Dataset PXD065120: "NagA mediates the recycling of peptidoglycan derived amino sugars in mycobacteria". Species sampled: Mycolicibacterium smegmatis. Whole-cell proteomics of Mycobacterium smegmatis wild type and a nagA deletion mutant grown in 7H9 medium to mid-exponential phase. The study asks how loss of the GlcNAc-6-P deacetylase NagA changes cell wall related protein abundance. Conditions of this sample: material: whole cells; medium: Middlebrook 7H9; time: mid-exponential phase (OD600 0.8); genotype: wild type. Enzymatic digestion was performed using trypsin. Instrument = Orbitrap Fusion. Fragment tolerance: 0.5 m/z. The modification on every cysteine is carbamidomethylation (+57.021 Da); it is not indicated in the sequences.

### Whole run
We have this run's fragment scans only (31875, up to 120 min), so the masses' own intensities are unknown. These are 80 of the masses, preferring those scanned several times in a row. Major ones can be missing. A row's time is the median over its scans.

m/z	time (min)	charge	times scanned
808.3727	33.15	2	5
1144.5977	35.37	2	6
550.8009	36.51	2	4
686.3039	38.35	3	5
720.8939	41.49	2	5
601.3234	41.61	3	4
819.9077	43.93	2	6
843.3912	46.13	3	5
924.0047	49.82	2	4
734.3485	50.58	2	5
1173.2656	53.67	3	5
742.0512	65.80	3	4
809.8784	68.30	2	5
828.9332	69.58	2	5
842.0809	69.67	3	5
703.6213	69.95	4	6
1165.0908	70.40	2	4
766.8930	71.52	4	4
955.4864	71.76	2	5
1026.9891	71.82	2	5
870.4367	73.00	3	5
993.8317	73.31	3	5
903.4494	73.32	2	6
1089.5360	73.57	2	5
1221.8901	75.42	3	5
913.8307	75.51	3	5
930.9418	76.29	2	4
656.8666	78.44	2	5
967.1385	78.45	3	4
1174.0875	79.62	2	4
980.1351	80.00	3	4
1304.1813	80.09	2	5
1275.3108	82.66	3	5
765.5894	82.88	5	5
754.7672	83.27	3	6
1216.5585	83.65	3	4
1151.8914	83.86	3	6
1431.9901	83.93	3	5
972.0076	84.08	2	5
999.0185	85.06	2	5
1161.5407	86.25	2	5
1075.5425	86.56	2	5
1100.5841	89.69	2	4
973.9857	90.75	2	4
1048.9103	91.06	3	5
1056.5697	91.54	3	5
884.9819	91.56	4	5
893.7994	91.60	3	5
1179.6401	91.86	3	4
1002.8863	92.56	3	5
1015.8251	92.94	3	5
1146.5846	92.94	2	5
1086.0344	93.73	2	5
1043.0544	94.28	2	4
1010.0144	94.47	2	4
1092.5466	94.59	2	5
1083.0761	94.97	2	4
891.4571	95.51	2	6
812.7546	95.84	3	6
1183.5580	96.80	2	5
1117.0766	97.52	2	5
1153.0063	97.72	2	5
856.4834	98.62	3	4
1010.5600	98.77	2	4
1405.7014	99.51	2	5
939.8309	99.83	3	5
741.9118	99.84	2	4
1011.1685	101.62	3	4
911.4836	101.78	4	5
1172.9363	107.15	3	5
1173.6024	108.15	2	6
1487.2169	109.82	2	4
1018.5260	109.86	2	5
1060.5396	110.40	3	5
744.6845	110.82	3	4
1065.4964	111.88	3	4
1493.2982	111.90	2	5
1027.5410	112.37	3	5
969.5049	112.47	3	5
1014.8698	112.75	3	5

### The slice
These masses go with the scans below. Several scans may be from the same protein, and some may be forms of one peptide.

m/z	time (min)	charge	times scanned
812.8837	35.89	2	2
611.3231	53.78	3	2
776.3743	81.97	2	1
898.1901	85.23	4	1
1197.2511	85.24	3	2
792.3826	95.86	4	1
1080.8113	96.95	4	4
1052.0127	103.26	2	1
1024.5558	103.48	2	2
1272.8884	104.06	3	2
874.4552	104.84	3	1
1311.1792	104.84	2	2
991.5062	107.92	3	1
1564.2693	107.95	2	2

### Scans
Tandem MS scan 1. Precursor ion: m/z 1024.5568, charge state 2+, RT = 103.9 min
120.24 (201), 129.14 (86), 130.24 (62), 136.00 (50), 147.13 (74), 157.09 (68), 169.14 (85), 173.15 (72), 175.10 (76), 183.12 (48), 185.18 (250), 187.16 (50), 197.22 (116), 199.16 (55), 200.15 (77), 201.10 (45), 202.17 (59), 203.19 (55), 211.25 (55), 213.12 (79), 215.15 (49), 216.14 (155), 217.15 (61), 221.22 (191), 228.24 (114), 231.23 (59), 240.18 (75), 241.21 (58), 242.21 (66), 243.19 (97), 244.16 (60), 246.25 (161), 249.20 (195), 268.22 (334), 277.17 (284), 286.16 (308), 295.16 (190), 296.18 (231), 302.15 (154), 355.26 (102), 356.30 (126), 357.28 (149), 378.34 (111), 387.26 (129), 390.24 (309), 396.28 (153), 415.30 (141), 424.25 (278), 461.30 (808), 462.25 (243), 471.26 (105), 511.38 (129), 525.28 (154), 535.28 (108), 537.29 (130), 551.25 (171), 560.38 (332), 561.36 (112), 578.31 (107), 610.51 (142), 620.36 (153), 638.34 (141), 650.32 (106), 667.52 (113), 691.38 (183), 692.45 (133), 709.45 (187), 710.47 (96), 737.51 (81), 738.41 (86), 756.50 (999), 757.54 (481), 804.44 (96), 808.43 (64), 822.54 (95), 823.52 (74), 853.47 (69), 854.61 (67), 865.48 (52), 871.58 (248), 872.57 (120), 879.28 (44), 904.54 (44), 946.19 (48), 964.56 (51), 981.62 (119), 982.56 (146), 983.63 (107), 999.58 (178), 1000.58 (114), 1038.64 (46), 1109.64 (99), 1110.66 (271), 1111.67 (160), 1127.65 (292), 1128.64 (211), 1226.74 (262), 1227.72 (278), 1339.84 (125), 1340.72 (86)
Likeliest peptide: LATFFELVQQDPVVSQVK (high)
Source protein: Glycogen debranching enzyme GlgX (glgX, I7GFV2)
Fragment ions:
mz,ion
147.13,y1
246.25,y2
461.30,y4
560.38,y5
756.50,y7
871.58,y8
999.58,y9
1127.65,y10
1226.74,y11
1339.84,y12
808.43,y14++
185.18,b2
286.16,b3
709.45,b6
822.54,b7
129.14,y1-H2O
228.24,y2-H2O
356.30,y3-H2O
357.28,y3-NH3
853.47,y8-H2O
981.62,y9-H2O
982.56,y9-NH3
1109.64,y10-H2O
1110.66,y10-NH3
268.22,b3-H2O
415.30,b4-H2O
691.38,b6-H2O
804.44,b7-H2O
904.54,b8-NH3
157.09,a2
120.24,F immonium
462.25,y4 13C
561.36,y5 13C
710.47,b6 13C
757.54,y7 13C
872.57,y8 13C
983.63,y9-NH3 13C
1000.58,y9 13C
1111.67,y10-NH3 13C
1128.64,y10 13C
1340.72,y12 13C

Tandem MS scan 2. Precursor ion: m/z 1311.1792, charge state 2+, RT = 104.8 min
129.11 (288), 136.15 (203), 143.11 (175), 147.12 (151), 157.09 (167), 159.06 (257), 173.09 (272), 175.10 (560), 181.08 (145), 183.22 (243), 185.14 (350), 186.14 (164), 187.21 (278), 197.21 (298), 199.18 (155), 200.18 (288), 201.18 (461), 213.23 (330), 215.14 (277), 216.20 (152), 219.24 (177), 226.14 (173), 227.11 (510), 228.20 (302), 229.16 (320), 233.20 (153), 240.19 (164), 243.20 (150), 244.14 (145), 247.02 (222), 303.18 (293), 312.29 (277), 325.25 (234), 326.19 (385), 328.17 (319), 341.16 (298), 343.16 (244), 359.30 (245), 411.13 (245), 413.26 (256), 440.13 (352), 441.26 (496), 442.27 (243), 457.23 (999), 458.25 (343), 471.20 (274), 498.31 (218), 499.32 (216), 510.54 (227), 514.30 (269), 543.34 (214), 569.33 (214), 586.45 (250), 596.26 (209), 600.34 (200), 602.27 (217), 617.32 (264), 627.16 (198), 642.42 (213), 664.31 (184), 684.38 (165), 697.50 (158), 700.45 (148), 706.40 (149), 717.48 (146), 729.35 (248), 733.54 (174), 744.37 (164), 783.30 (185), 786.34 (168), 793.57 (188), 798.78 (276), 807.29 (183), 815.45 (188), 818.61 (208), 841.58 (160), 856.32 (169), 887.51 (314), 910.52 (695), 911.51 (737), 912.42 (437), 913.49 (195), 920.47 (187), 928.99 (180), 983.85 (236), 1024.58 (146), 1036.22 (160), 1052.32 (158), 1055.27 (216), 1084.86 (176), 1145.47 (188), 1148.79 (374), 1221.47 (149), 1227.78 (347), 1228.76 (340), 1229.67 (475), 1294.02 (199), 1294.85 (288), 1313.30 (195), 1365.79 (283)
Likeliest peptide: ITLPEVDGFVWHGFIPNIEPGQR (fairly high)
Source protein: Glycogen debranching enzyme GlgX (glgX, I7GFV2)
Fragment ions:
mz,ion
175.10,y1
303.18,y2
457.23,y4
910.52,y8
1227.78,y11
215.14,b2
328.17,b3
157.09,y1-H2O
343.16,y3-NH3
197.21,b2-H2O
187.21,a2
159.06,W immonium
458.25,y4 13C

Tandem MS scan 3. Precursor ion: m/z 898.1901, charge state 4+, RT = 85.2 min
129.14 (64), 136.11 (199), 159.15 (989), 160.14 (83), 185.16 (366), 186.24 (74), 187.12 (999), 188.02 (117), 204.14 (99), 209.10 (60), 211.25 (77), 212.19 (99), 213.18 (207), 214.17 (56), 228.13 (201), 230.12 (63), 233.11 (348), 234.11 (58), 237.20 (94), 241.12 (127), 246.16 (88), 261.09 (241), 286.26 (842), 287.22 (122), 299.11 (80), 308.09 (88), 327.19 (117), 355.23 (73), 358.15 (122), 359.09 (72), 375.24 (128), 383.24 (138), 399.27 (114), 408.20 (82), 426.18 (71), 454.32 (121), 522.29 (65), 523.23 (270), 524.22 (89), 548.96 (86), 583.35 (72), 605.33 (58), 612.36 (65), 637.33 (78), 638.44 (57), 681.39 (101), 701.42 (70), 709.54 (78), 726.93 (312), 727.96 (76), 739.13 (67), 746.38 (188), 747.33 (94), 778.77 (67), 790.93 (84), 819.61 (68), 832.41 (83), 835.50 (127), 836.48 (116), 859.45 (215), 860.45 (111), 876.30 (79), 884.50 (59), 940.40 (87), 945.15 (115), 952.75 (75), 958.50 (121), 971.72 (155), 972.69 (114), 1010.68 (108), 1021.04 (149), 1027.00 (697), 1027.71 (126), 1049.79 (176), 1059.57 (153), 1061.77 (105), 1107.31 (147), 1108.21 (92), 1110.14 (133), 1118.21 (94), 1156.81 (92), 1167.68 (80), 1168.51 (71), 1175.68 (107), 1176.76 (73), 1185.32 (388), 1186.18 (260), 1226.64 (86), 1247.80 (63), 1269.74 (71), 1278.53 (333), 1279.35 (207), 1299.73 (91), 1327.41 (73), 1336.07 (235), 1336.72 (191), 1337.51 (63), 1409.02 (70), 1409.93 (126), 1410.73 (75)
Likeliest peptide: SVVINPYFDWGVDRPPSHDYADTVIYEAHVK (high)
Source protein: Glycogen debranching enzyme GlgX (glgX, I7GFV2)
Fragment ions:
mz,ion
246.16,y2
383.24,y3
454.32,y4
583.35,y5
746.38,y6
859.45,y7
958.50,y8
1059.57,y9
971.72,y17++
1049.79,y18++
1107.31,y19++
1156.81,y20++
1185.32,y21++
1409.02,y24++
187.12,b2
286.26,b3
399.27,b4
129.14,y1-H2O
228.13,y2-H2O or y4++
1278.53,b11 or y22++
136.11,Y immonium
747.33,y6 13C
860.45,y7 13C

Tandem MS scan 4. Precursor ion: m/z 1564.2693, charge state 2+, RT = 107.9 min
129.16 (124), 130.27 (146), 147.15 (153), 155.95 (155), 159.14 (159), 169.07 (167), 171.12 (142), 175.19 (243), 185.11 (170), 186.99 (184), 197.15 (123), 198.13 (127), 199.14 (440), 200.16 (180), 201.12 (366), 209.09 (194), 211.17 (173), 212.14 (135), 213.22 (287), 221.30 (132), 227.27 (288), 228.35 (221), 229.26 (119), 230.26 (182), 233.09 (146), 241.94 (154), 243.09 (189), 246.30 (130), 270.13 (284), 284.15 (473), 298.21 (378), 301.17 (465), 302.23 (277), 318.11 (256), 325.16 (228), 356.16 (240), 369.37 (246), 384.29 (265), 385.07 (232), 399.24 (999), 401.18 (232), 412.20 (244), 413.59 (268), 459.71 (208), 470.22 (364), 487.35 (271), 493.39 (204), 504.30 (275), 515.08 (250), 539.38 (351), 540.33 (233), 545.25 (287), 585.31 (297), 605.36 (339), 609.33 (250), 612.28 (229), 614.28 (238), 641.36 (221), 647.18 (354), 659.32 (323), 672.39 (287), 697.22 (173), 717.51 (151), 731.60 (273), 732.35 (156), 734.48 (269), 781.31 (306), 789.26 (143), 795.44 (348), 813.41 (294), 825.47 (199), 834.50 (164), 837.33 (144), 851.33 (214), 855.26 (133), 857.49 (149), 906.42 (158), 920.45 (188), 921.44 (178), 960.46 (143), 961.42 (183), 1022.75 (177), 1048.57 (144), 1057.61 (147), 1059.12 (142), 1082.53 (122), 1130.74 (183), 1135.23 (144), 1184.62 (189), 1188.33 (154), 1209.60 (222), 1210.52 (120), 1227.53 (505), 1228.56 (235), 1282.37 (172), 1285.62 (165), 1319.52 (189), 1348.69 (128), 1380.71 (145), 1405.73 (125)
Likeliest peptide: LIAEPWDVGPGGYQVGNFPPLWTEWNGK (fairly high)
Source protein: Glycogen debranching enzyme GlgX (glgX, I7GFV2)
Fragment ions:
mz,ion
147.15,y1
318.11,y3
504.30,y4
734.48,y6
920.45,y7
1130.74,y9
1227.53,y10
227.27,b2
298.21,b3
825.47,b7
129.16,y1-H2O
301.17,y3-NH3
209.09,b2-H2O
906.42,b8-H2O
199.14,a2
270.13,a3
399.24,a4
1209.60,y10-H2O or y22++
159.14,W immonium
1228.56,y10 13C

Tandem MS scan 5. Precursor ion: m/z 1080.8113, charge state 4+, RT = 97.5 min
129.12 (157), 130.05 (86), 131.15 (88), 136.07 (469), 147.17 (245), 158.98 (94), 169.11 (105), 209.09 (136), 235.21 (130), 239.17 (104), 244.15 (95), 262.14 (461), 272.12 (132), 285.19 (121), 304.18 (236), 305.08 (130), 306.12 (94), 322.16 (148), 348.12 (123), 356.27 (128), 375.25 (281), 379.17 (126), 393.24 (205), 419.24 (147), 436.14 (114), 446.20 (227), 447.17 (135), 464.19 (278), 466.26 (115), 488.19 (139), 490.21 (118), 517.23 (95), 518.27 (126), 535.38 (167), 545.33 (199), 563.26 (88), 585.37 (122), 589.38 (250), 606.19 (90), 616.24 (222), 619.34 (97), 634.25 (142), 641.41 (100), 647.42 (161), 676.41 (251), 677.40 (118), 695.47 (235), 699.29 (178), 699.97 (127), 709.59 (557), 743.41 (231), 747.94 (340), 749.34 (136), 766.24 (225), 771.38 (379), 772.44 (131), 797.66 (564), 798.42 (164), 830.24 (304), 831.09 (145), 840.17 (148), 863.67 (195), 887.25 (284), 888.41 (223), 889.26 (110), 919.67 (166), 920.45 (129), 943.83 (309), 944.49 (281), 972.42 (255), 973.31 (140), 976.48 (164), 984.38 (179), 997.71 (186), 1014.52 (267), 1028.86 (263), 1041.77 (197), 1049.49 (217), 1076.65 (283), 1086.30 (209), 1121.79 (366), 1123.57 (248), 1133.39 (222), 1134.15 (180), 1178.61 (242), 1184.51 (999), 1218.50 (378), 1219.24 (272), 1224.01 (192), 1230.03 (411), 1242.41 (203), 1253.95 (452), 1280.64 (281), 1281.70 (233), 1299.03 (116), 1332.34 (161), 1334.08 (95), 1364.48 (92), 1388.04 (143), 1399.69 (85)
Likeliest peptide: GTYAAVAHPAIVEHLQNLGINAIELMPVHHFANDSTLIDK (high)
Source protein: Glycogen debranching enzyme GlgX (glgX, I7GFV2)
Fragment ions:
mz,ion
147.17,y1
262.14,y2
375.25,y3
488.19,y4
589.38,y5
676.41,y6
976.48,y9
1123.57,y10
797.66,y14++
919.67,y16++
1218.50,y22++
1230.03,y33+++
322.16,b3
393.24,b4
464.19,b5
563.26,b6
634.25,b7
771.38,b8
1280.64,b13
709.59,b14++
830.24,b16++
943.83,b18++
747.94,b22+++
1242.41,b24++
1364.48,b26++
129.12,y1-H2O
244.15,y2-H2O
304.18,b3-H2O
446.20,b5-H2O
1399.69,b14-H2O
743.41,a8
136.07,Y immonium
677.40,y6 13C
772.44,b8 13C
1281.70,b13 13C

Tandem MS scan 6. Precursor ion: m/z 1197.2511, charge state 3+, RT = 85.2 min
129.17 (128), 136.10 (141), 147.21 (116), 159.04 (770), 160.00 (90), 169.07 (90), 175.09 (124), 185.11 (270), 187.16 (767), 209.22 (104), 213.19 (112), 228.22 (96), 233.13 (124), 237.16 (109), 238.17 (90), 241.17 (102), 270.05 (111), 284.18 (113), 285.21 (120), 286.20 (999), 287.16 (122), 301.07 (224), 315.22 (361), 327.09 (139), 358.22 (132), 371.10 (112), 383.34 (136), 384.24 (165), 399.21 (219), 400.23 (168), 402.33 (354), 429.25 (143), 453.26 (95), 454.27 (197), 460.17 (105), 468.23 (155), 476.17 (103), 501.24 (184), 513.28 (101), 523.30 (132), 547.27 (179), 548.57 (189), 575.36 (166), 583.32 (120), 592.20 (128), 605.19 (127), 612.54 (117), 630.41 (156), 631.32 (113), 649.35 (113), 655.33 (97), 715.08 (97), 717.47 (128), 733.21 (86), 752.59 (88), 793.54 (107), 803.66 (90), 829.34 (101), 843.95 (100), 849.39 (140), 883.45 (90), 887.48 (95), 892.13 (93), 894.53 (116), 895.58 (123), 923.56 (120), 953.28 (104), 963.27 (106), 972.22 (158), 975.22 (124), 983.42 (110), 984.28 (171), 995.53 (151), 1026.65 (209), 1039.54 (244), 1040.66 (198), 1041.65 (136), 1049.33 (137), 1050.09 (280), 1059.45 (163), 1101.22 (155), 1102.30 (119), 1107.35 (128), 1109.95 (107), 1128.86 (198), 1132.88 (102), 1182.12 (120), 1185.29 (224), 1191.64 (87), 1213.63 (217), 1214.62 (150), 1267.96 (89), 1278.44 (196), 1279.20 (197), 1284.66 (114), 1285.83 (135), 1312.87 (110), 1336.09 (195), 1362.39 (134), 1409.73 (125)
The same neutral mass as scan 3, in a different charge state and at about the same time. Recurring here: that scan's b2, b3, b4, y3, y4, y5 and y21++.
Likeliest peptide: SVVINPYFDWGVDRPPSHDYADTVIYEAHVK (fairly high)
Source protein: Glycogen debranching enzyme GlgX (glgX, I7GFV2)
Fragment ions:
mz,ion
147.21,y1
383.34,y3
454.27,y4
583.32,y5
1185.29,y21++
1336.09,y23++
187.16,b2
286.20,b3
399.21,b4
513.28,b5
169.07,b2-H2O
136.10,Y immonium
159.04,W immonium

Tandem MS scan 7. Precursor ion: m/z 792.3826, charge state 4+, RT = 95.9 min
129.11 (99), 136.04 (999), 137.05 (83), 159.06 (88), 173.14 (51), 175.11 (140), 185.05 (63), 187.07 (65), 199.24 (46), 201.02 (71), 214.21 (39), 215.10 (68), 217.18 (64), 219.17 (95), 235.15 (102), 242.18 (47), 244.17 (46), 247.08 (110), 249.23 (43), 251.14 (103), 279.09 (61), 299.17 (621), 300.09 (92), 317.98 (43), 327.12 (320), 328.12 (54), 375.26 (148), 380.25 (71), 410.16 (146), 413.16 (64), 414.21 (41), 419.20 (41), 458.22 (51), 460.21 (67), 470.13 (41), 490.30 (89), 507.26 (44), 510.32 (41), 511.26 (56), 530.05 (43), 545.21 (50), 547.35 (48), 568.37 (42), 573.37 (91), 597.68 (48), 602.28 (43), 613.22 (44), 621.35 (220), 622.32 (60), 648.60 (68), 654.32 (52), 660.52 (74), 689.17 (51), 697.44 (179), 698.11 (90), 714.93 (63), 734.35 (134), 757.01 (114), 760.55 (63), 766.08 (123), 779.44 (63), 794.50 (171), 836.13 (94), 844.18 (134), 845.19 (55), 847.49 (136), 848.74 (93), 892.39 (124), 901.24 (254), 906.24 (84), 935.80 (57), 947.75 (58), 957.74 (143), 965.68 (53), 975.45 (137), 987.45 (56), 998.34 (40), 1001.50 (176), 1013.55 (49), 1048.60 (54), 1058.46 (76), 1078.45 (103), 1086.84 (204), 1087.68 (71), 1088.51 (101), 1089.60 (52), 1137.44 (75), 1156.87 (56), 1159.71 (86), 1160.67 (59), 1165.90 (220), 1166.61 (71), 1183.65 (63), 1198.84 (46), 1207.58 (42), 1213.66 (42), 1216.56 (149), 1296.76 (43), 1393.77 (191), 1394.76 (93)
Likeliest peptide: YYMDYTGTGNSLNVGHPHALQLIMDSLR (high)
Source protein: Glycogen debranching enzyme GlgX (glgX, I7GFV2)
Fragment ions:
mz,ion
175.11,y1
375.26,y3
490.30,y4
621.35,y5
734.35,y6
847.49,y7
975.45,y8
1159.71,y10
1296.76,y11
1393.77,y12
697.44,y12++
766.08,y13++
794.50,y14++
844.18,y15++
901.24,y16++
957.74,y17++
1001.50,y18++
1086.84,y20++
1165.90,y22++
327.12,b2
458.22,b3
299.17,a2
136.04,Y immonium
622.32,y5 13C
1394.76,y12 13C

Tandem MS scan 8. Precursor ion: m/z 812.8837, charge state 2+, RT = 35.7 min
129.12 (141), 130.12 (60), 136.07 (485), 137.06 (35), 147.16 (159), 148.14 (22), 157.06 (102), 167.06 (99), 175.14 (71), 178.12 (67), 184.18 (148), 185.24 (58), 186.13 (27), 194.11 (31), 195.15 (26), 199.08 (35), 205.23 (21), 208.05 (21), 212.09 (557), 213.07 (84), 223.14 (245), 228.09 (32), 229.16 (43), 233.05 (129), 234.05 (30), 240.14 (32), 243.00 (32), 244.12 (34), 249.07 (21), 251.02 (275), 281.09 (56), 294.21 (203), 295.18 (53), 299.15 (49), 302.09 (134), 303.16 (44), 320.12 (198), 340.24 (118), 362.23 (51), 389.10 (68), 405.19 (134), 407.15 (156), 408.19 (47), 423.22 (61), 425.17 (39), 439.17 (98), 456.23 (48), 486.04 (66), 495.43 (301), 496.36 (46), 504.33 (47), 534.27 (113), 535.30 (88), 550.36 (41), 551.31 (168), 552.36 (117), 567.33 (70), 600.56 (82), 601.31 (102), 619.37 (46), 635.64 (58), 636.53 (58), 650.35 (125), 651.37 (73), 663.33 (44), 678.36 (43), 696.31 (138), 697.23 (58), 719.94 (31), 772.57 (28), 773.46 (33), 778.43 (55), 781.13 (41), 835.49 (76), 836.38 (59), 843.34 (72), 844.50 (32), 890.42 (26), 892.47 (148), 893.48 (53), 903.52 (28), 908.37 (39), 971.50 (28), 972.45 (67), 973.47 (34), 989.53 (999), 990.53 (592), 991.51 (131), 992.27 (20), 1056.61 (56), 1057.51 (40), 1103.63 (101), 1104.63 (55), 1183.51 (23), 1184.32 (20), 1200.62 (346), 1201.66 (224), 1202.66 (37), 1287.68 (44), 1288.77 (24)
Likeliest peptide: YSSSPNPGGQVQEFK (high)
Source protein: Glycogen debranching enzyme GlgX (glgX, I7GFV2)
Fragment ions:
mz,ion
147.16,y1
294.21,y2
423.22,y3
551.31,y4
650.35,y5
778.43,y6
835.49,y7
892.47,y8
989.53,y9
495.43,y9++
1103.63,y10
1200.62,y11
1287.68,y12
251.02,b2
425.17,b4
129.12,y1-H2O
405.19,y3-H2O
534.27,y4-NH3
971.50,y9-H2O
233.05,b2-H2O
320.12,b3-H2O
407.15,b4-H2O
619.37,b6-NH3
223.14,a2
893.48,y8 13C
990.53,y9 13C
1104.63,y10 13C
1201.66,y11 13C
1288.77,y12 13C

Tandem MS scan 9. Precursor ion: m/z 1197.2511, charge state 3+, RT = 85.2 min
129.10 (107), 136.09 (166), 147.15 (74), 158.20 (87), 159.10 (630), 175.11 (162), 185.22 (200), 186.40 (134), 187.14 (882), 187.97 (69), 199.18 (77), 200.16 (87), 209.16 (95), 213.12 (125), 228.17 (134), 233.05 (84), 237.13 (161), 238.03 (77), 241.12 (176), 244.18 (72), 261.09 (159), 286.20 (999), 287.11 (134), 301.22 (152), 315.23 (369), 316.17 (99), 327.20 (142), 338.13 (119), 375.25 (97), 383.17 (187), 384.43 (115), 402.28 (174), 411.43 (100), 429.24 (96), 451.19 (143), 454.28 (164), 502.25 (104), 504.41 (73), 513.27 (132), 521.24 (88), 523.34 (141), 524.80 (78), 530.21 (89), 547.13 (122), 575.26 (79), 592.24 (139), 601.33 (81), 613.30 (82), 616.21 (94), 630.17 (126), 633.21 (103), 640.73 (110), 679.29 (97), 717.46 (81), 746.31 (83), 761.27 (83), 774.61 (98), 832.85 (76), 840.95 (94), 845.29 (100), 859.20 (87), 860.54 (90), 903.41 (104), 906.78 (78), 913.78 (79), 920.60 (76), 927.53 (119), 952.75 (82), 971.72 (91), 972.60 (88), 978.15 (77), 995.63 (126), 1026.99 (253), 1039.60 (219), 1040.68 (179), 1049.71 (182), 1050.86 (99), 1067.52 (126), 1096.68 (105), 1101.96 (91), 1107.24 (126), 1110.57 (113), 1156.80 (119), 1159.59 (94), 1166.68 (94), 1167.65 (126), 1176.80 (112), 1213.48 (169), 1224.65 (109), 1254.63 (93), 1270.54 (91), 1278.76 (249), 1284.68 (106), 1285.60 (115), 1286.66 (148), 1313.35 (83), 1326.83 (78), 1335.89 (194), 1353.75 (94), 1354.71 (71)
The same precursor as scan 6 and at about the same time. Shared peaks include that scan's b2, b3, b5, y1, y3, y4 and y23++.
Likeliest peptide: SVVINPYFDWGVDRPPSHDYADTVIYEAHVK (fairly high)
Source protein: Glycogen debranching enzyme GlgX (glgX, I7GFV2)
Fragment ions:
mz,ion
147.15,y1
383.17,y3
454.28,y4
746.31,y6
971.72,y17++
1049.71,y18++
1107.24,y19++
1156.80,y20++
1335.89,y23++
187.14,b2
286.20,b3
513.27,b5
920.60,b8
129.10,y1-H2O
1326.83,y23-H2O++
136.09,Y immonium
159.10,W immonium

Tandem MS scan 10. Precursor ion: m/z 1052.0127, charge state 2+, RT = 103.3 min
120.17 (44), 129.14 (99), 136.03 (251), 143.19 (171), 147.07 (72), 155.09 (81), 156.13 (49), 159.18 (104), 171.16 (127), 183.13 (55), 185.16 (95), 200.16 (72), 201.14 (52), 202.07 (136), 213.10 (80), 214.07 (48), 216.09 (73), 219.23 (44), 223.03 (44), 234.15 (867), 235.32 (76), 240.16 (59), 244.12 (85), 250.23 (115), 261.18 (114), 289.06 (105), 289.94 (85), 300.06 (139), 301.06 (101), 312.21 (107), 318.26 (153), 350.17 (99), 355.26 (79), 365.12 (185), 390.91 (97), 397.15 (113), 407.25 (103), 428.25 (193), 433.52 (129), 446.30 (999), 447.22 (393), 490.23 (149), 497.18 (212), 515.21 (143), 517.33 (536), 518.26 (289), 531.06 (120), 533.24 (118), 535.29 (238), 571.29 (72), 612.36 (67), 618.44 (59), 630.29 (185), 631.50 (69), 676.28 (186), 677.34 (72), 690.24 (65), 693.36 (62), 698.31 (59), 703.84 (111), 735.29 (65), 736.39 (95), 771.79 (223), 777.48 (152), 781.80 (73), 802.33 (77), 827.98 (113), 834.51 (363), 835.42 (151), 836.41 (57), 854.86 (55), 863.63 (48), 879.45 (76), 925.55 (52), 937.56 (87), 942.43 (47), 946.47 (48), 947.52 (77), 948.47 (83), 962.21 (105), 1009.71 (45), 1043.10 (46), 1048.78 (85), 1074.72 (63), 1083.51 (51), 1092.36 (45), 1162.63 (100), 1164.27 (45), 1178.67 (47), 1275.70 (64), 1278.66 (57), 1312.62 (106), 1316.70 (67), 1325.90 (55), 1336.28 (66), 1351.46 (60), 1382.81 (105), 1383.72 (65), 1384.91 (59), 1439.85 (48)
Likeliest peptide: GLSNYWGYNTIGFLAPDSK (high)
Source protein: Glycogen debranching enzyme GlgX (glgX, I7GFV2)
Fragment ions:
mz,ion
147.07,y1
234.15,y2
446.30,y4
517.33,y5
630.29,y6
777.48,y7
834.51,y8
947.52,y9
1162.63,y11
1382.81,y13
171.16,b2
535.29,b5
129.14,y1-H2O
428.25,y4-H2O
612.36,y6-H2O
240.16,b3-H2O
355.26,b4-NH3
143.19,a2
693.36,a6
1043.10,precursor-H2O++
120.17,F immonium
136.03,Y immonium
159.18,W immonium
447.22,y4 13C
835.42,y8 13C
1383.72,y13 13C

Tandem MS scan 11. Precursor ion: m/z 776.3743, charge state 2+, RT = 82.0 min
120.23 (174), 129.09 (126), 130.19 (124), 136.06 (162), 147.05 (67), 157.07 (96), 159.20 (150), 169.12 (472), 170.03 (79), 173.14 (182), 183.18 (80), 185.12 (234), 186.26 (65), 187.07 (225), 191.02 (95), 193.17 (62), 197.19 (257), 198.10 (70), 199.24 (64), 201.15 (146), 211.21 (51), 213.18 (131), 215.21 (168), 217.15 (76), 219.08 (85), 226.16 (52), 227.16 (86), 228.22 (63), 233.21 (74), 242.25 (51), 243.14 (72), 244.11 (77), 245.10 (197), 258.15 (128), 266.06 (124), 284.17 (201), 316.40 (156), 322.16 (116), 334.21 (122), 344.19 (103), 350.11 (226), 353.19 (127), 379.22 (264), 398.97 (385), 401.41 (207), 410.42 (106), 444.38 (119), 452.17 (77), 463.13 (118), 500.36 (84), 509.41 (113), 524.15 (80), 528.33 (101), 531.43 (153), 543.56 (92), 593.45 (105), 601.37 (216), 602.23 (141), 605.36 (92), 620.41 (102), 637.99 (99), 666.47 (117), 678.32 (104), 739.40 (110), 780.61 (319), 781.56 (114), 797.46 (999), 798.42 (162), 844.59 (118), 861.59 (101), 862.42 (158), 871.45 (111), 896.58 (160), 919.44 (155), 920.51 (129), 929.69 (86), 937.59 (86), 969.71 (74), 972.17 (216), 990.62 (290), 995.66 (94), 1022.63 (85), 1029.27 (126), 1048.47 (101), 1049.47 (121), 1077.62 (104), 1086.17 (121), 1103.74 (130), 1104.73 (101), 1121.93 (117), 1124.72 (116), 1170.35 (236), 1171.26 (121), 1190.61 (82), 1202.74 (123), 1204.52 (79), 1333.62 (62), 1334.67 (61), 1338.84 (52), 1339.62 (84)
Likeliest peptide: YWVIEMHVDGFR (fairly high)
Source protein: Glycogen debranching enzyme GlgX (glgX, I7GFV2)
Fragment ions:
mz,ion
379.22,y3
593.45,y5
861.59,y7
990.62,y8
1202.74,y10
350.11,b2
157.07,y1-H2O
322.16,y2 or a2
120.23,F immonium
159.20,W immonium

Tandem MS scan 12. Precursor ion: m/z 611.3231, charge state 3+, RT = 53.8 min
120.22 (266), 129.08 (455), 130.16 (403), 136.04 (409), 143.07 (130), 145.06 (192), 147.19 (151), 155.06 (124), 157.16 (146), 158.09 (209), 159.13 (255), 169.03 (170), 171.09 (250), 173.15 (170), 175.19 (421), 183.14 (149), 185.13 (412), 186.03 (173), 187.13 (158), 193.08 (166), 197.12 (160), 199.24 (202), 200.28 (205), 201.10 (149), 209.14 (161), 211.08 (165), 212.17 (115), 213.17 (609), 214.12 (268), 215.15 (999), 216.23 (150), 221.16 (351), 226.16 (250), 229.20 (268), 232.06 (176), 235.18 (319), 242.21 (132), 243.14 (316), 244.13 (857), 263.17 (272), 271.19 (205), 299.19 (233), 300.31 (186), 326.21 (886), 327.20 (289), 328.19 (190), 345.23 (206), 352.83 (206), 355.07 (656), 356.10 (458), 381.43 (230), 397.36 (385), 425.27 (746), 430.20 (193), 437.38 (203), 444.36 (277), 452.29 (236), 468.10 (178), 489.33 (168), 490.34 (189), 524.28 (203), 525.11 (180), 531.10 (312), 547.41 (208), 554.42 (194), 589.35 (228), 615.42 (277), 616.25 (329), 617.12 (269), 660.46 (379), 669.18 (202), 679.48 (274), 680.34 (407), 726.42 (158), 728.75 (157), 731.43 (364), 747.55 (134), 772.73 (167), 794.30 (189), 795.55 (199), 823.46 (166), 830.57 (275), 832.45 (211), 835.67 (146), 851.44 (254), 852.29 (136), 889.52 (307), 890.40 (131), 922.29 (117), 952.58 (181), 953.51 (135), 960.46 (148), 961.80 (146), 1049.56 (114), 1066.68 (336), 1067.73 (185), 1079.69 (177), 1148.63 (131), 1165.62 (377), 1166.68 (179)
Likeliest peptide: LEPDLVVNTGDNLAHPK (high)
Source protein: Secreted protein (MSMEG_6202, A0R5I4)
Fragment ions:
mz,ion
147.19,y1
244.13,y2
381.43,y3
452.29,y4
679.48,y6
794.30,y7
851.44,y8
952.58,y9
1066.68,y10
1165.62,y11
243.14,b2
726.42,b14++
129.08,y1-H2O
215.15,a2
852.29,y8 13C
953.51,y9 13C
1067.73,y10 13C
1166.68,y11 13C

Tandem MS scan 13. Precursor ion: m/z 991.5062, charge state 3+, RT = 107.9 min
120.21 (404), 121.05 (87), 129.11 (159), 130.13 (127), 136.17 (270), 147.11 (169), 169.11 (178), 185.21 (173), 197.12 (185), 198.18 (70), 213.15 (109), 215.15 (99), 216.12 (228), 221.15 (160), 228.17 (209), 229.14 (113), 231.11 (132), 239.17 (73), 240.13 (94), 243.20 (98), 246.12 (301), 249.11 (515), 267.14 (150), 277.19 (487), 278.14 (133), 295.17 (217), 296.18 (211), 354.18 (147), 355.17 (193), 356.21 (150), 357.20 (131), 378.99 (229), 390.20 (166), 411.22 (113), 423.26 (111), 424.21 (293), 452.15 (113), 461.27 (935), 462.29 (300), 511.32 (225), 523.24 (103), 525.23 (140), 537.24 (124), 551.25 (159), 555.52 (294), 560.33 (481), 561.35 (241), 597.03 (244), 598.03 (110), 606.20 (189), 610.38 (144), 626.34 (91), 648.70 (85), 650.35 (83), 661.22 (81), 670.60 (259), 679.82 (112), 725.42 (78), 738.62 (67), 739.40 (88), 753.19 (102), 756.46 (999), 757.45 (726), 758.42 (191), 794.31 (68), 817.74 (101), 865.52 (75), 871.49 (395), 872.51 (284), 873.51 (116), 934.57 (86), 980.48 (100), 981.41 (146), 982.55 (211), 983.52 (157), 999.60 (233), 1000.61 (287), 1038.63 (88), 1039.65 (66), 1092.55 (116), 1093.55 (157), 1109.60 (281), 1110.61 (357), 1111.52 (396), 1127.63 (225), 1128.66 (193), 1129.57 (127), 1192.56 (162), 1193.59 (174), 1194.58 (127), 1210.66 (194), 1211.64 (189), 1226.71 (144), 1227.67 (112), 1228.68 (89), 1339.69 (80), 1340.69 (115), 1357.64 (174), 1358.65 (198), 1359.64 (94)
Relative to scan 1, the neutral mass is about 924.40 Da heavier. Shared peaks include scan 1's y2, y4, y5, y7, y8, y9, y10 and y11. Moved by the same mass: that scan's b3 to 1210.66 (b10 here).
Likeliest peptide: EFYDVDRLATFFELVQQDPVVSQVK (high)
Source protein: Glycogen debranching enzyme GlgX (glgX, I7GFV2)
Fragment ions:
mz,ion
147.11,y1
246.12,y2
461.27,y4
560.33,y5
756.46,y7
871.49,y8
999.60,y9
1127.63,y10
1226.71,y11
670.60,y12++
277.19,b2
1038.63,b8
1210.66,b10
1357.64,b11
753.19,b12++
817.74,b13++
129.11,y1-H2O
228.17,y2-H2O
738.62,y7-H2O
739.40,y7-NH3
982.55,y9-NH3
1110.61,y10-NH3
537.24,b4-H2O
1092.55,b9-NH3
1192.56,b10-H2O
1193.59,b10-NH3
249.11,a2
1109.60,b9 or y10-H2O
120.21,F immonium
136.17,Y immonium
462.29,y4 13C
561.35,y5 13C
872.51,y8 13C
983.52,y9-NH3 13C
1039.65,b8 13C
1128.66,y10 13C
1194.58,b10-NH3 13C
1227.67,y11 13C

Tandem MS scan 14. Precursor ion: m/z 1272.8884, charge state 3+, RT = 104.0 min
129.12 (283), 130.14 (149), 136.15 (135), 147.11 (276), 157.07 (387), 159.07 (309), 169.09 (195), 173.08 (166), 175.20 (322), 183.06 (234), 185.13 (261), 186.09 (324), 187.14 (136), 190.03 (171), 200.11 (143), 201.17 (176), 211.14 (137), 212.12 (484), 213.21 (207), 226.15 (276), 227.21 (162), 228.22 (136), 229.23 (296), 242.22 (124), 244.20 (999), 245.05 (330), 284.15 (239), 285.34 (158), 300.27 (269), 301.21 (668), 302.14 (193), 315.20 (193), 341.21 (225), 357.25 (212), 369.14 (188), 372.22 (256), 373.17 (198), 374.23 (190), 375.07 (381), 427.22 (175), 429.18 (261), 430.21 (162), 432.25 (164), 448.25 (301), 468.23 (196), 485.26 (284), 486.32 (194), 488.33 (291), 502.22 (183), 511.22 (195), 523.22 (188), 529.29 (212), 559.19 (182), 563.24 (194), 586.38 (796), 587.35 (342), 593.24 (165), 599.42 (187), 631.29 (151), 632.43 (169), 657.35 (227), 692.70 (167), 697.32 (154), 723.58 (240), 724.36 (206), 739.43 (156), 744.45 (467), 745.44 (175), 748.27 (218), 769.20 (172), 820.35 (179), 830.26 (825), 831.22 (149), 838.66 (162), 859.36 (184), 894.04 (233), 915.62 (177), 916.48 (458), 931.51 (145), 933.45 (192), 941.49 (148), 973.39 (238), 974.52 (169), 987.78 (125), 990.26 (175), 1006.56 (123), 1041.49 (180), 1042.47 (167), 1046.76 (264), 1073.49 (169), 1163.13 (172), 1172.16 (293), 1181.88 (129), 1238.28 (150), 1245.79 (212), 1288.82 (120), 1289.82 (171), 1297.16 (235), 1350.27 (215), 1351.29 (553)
Likeliest peptide: AIDGQFDWGQPLFSYNFGDPDSRNDDDSAPNMPK (high)
Source protein: Glycogen debranching enzyme GlgX (glgX, I7GFV2)
Fragment ions:
mz,ion
147.11,y1
244.20,y2
375.07,y3
586.38,y5
657.35,y6
744.45,y7
859.36,y8
1046.76,y19++
1350.27,y24++
185.13,b2
300.27,b3
357.25,b4
485.26,b5
632.43,b6
933.45,b8
129.12,y1-H2O
226.15,y2-H2O
468.23,b5-NH3
973.39,b9-NH3
157.07,a2
136.15,Y immonium
159.07,W immonium
587.35,y5 13C
745.44,y7 13C

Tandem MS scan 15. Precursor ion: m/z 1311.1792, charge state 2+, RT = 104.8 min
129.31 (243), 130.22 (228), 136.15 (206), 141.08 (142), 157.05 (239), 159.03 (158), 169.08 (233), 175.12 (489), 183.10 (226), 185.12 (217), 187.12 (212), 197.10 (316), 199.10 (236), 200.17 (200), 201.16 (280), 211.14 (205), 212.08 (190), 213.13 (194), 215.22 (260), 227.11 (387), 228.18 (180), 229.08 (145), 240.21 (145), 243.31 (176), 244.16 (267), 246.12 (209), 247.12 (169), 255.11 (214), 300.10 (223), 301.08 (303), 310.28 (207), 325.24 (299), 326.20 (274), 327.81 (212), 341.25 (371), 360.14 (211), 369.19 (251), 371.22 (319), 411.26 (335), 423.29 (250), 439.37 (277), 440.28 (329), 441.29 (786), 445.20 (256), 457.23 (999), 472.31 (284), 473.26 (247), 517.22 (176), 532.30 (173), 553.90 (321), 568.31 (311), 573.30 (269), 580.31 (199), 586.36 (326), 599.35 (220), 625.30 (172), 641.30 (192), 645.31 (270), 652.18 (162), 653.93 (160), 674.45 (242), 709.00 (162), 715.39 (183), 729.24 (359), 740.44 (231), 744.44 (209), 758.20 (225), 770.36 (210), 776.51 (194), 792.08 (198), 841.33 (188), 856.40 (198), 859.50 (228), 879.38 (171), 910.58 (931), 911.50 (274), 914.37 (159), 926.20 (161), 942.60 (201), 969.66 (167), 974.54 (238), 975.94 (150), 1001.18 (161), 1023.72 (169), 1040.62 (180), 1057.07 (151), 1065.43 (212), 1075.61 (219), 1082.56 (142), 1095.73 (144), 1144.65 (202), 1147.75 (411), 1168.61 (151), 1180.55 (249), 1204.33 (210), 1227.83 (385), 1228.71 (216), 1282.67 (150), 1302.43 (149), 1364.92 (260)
The same precursor as scan 2 and at about the same time. The peaks in common include scan 2's b2, y1, y4, y8 and y11.
Likeliest peptide: ITLPEVDGFVWHGFIPNIEPGQR (high)
Source protein: Glycogen debranching enzyme GlgX (glgX, I7GFV2)
Fragment ions:
mz,ion
175.12,y1
360.14,y3
457.23,y4
586.36,y5
910.58,y8
1023.72,y9
1227.83,y11
1364.92,y12
1147.75,y20++
1204.33,y21++
215.22,b2
157.05,y1-H2O
440.28,y4-NH3
197.10,b2-H2O
310.28,b3-H2O
187.12,a2
740.44,a7
1302.43,precursor-H2O++
159.03,W immonium
911.50,y8 13C
1228.71,y11 13C

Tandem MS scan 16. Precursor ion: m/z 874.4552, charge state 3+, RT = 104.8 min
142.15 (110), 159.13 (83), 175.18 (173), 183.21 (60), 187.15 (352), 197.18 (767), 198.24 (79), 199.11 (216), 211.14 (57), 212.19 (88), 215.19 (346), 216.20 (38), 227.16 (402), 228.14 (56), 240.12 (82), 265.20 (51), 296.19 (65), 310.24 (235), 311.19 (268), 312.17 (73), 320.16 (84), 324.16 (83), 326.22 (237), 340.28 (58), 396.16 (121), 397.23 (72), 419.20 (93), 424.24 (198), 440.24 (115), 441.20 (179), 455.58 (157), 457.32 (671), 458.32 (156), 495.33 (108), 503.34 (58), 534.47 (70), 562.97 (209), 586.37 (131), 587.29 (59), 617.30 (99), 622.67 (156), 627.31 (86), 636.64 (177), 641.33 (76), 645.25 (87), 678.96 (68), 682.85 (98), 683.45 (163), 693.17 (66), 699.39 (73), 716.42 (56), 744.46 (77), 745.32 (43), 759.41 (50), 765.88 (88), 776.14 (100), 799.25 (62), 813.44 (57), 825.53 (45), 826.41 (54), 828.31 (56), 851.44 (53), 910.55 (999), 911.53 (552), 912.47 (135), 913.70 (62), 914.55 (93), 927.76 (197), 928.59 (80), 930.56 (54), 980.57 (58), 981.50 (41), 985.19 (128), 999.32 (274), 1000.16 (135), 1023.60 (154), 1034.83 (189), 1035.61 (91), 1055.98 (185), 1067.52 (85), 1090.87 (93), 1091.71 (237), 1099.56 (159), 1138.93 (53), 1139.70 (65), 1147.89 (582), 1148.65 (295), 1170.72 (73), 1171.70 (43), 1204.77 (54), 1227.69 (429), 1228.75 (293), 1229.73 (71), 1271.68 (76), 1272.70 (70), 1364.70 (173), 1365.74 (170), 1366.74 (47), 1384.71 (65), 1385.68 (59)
The same neutral mass as scan 2, in a different charge state and at about the same time. Shared peaks include that scan's b2, y1, y4, y8 and y11.
Likeliest peptide: ITLPEVDGFVWHGFIPNIEPGQR (high)
Source protein: Glycogen debranching enzyme GlgX (glgX, I7GFV2)
Fragment ions:
mz,ion
175.18,y1
457.32,y4
586.37,y5
699.39,y6
813.44,y7
910.55,y8
1023.60,y9
1170.72,y10
1227.69,y11
1364.70,y12
682.85,y12++
776.14,y13++
927.76,y16++
985.19,y17++
1034.83,y18++
1147.89,y20++
215.19,b2
440.24,y4-NH3
197.18,b2-H2O
310.24,b3-H2O
187.15,a2
159.13,W immonium
458.32,y4 13C
587.29,y5 13C
911.53,y8 13C
1171.70,y10 13C
1228.75,y11 13C
1365.74,y12 13C

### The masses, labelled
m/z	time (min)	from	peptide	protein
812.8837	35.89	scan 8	YSSSPNPGGQVQEFK	glgX
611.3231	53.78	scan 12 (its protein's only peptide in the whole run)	LEPDLVVNTGDNLAHPK	Secreted protein (A0R5I4) (rests on one peptide)
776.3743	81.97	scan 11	YWVIEMHVDGFR	glgX
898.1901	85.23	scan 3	SVVINPYFDWGVDRPPSHDYADTVIYEAHVK	glgX
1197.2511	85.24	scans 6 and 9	SVVINPYFDWGVDRPPSHDYADTVIYEAHVK	glgX
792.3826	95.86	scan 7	YYMDYTGTGNSLNVGHPHALQLIMDSLR	glgX
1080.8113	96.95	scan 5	GTYAAVAHPAIVEHLQNLGINAIELMPVHHFANDSTLIDK	glgX
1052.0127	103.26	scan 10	GLSNYWGYNTIGFLAPDSK	glgX
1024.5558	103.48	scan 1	LATFFELVQQDPVVSQVK	glgX
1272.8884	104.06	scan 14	AIDGQFDWGQPLFSYNFGDPDSRNDDDSAPNMPK	glgX
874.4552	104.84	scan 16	ITLPEVDGFVWHGFIPNIEPGQR	glgX
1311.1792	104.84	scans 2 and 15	ITLPEVDGFVWHGFIPNIEPGQR	glgX
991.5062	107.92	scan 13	EFYDVDRLATFFELVQQDPVVSQVK	glgX
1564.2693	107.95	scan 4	LIAEPWDVGPGGYQVGNFPPLWTEWNGK	glgX

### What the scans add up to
- Scans 1, 2, 3, 4, 5, 6, 7, 8, 9, 10, 11, 13, 14, 15 and 16: 11 peptides of Glycogen debranching enzyme GlgX (glgX, I7GFV2). These scans cover residues 50-72, 102-166, 181-254, 306-345 and 355-407 of its 705 residues.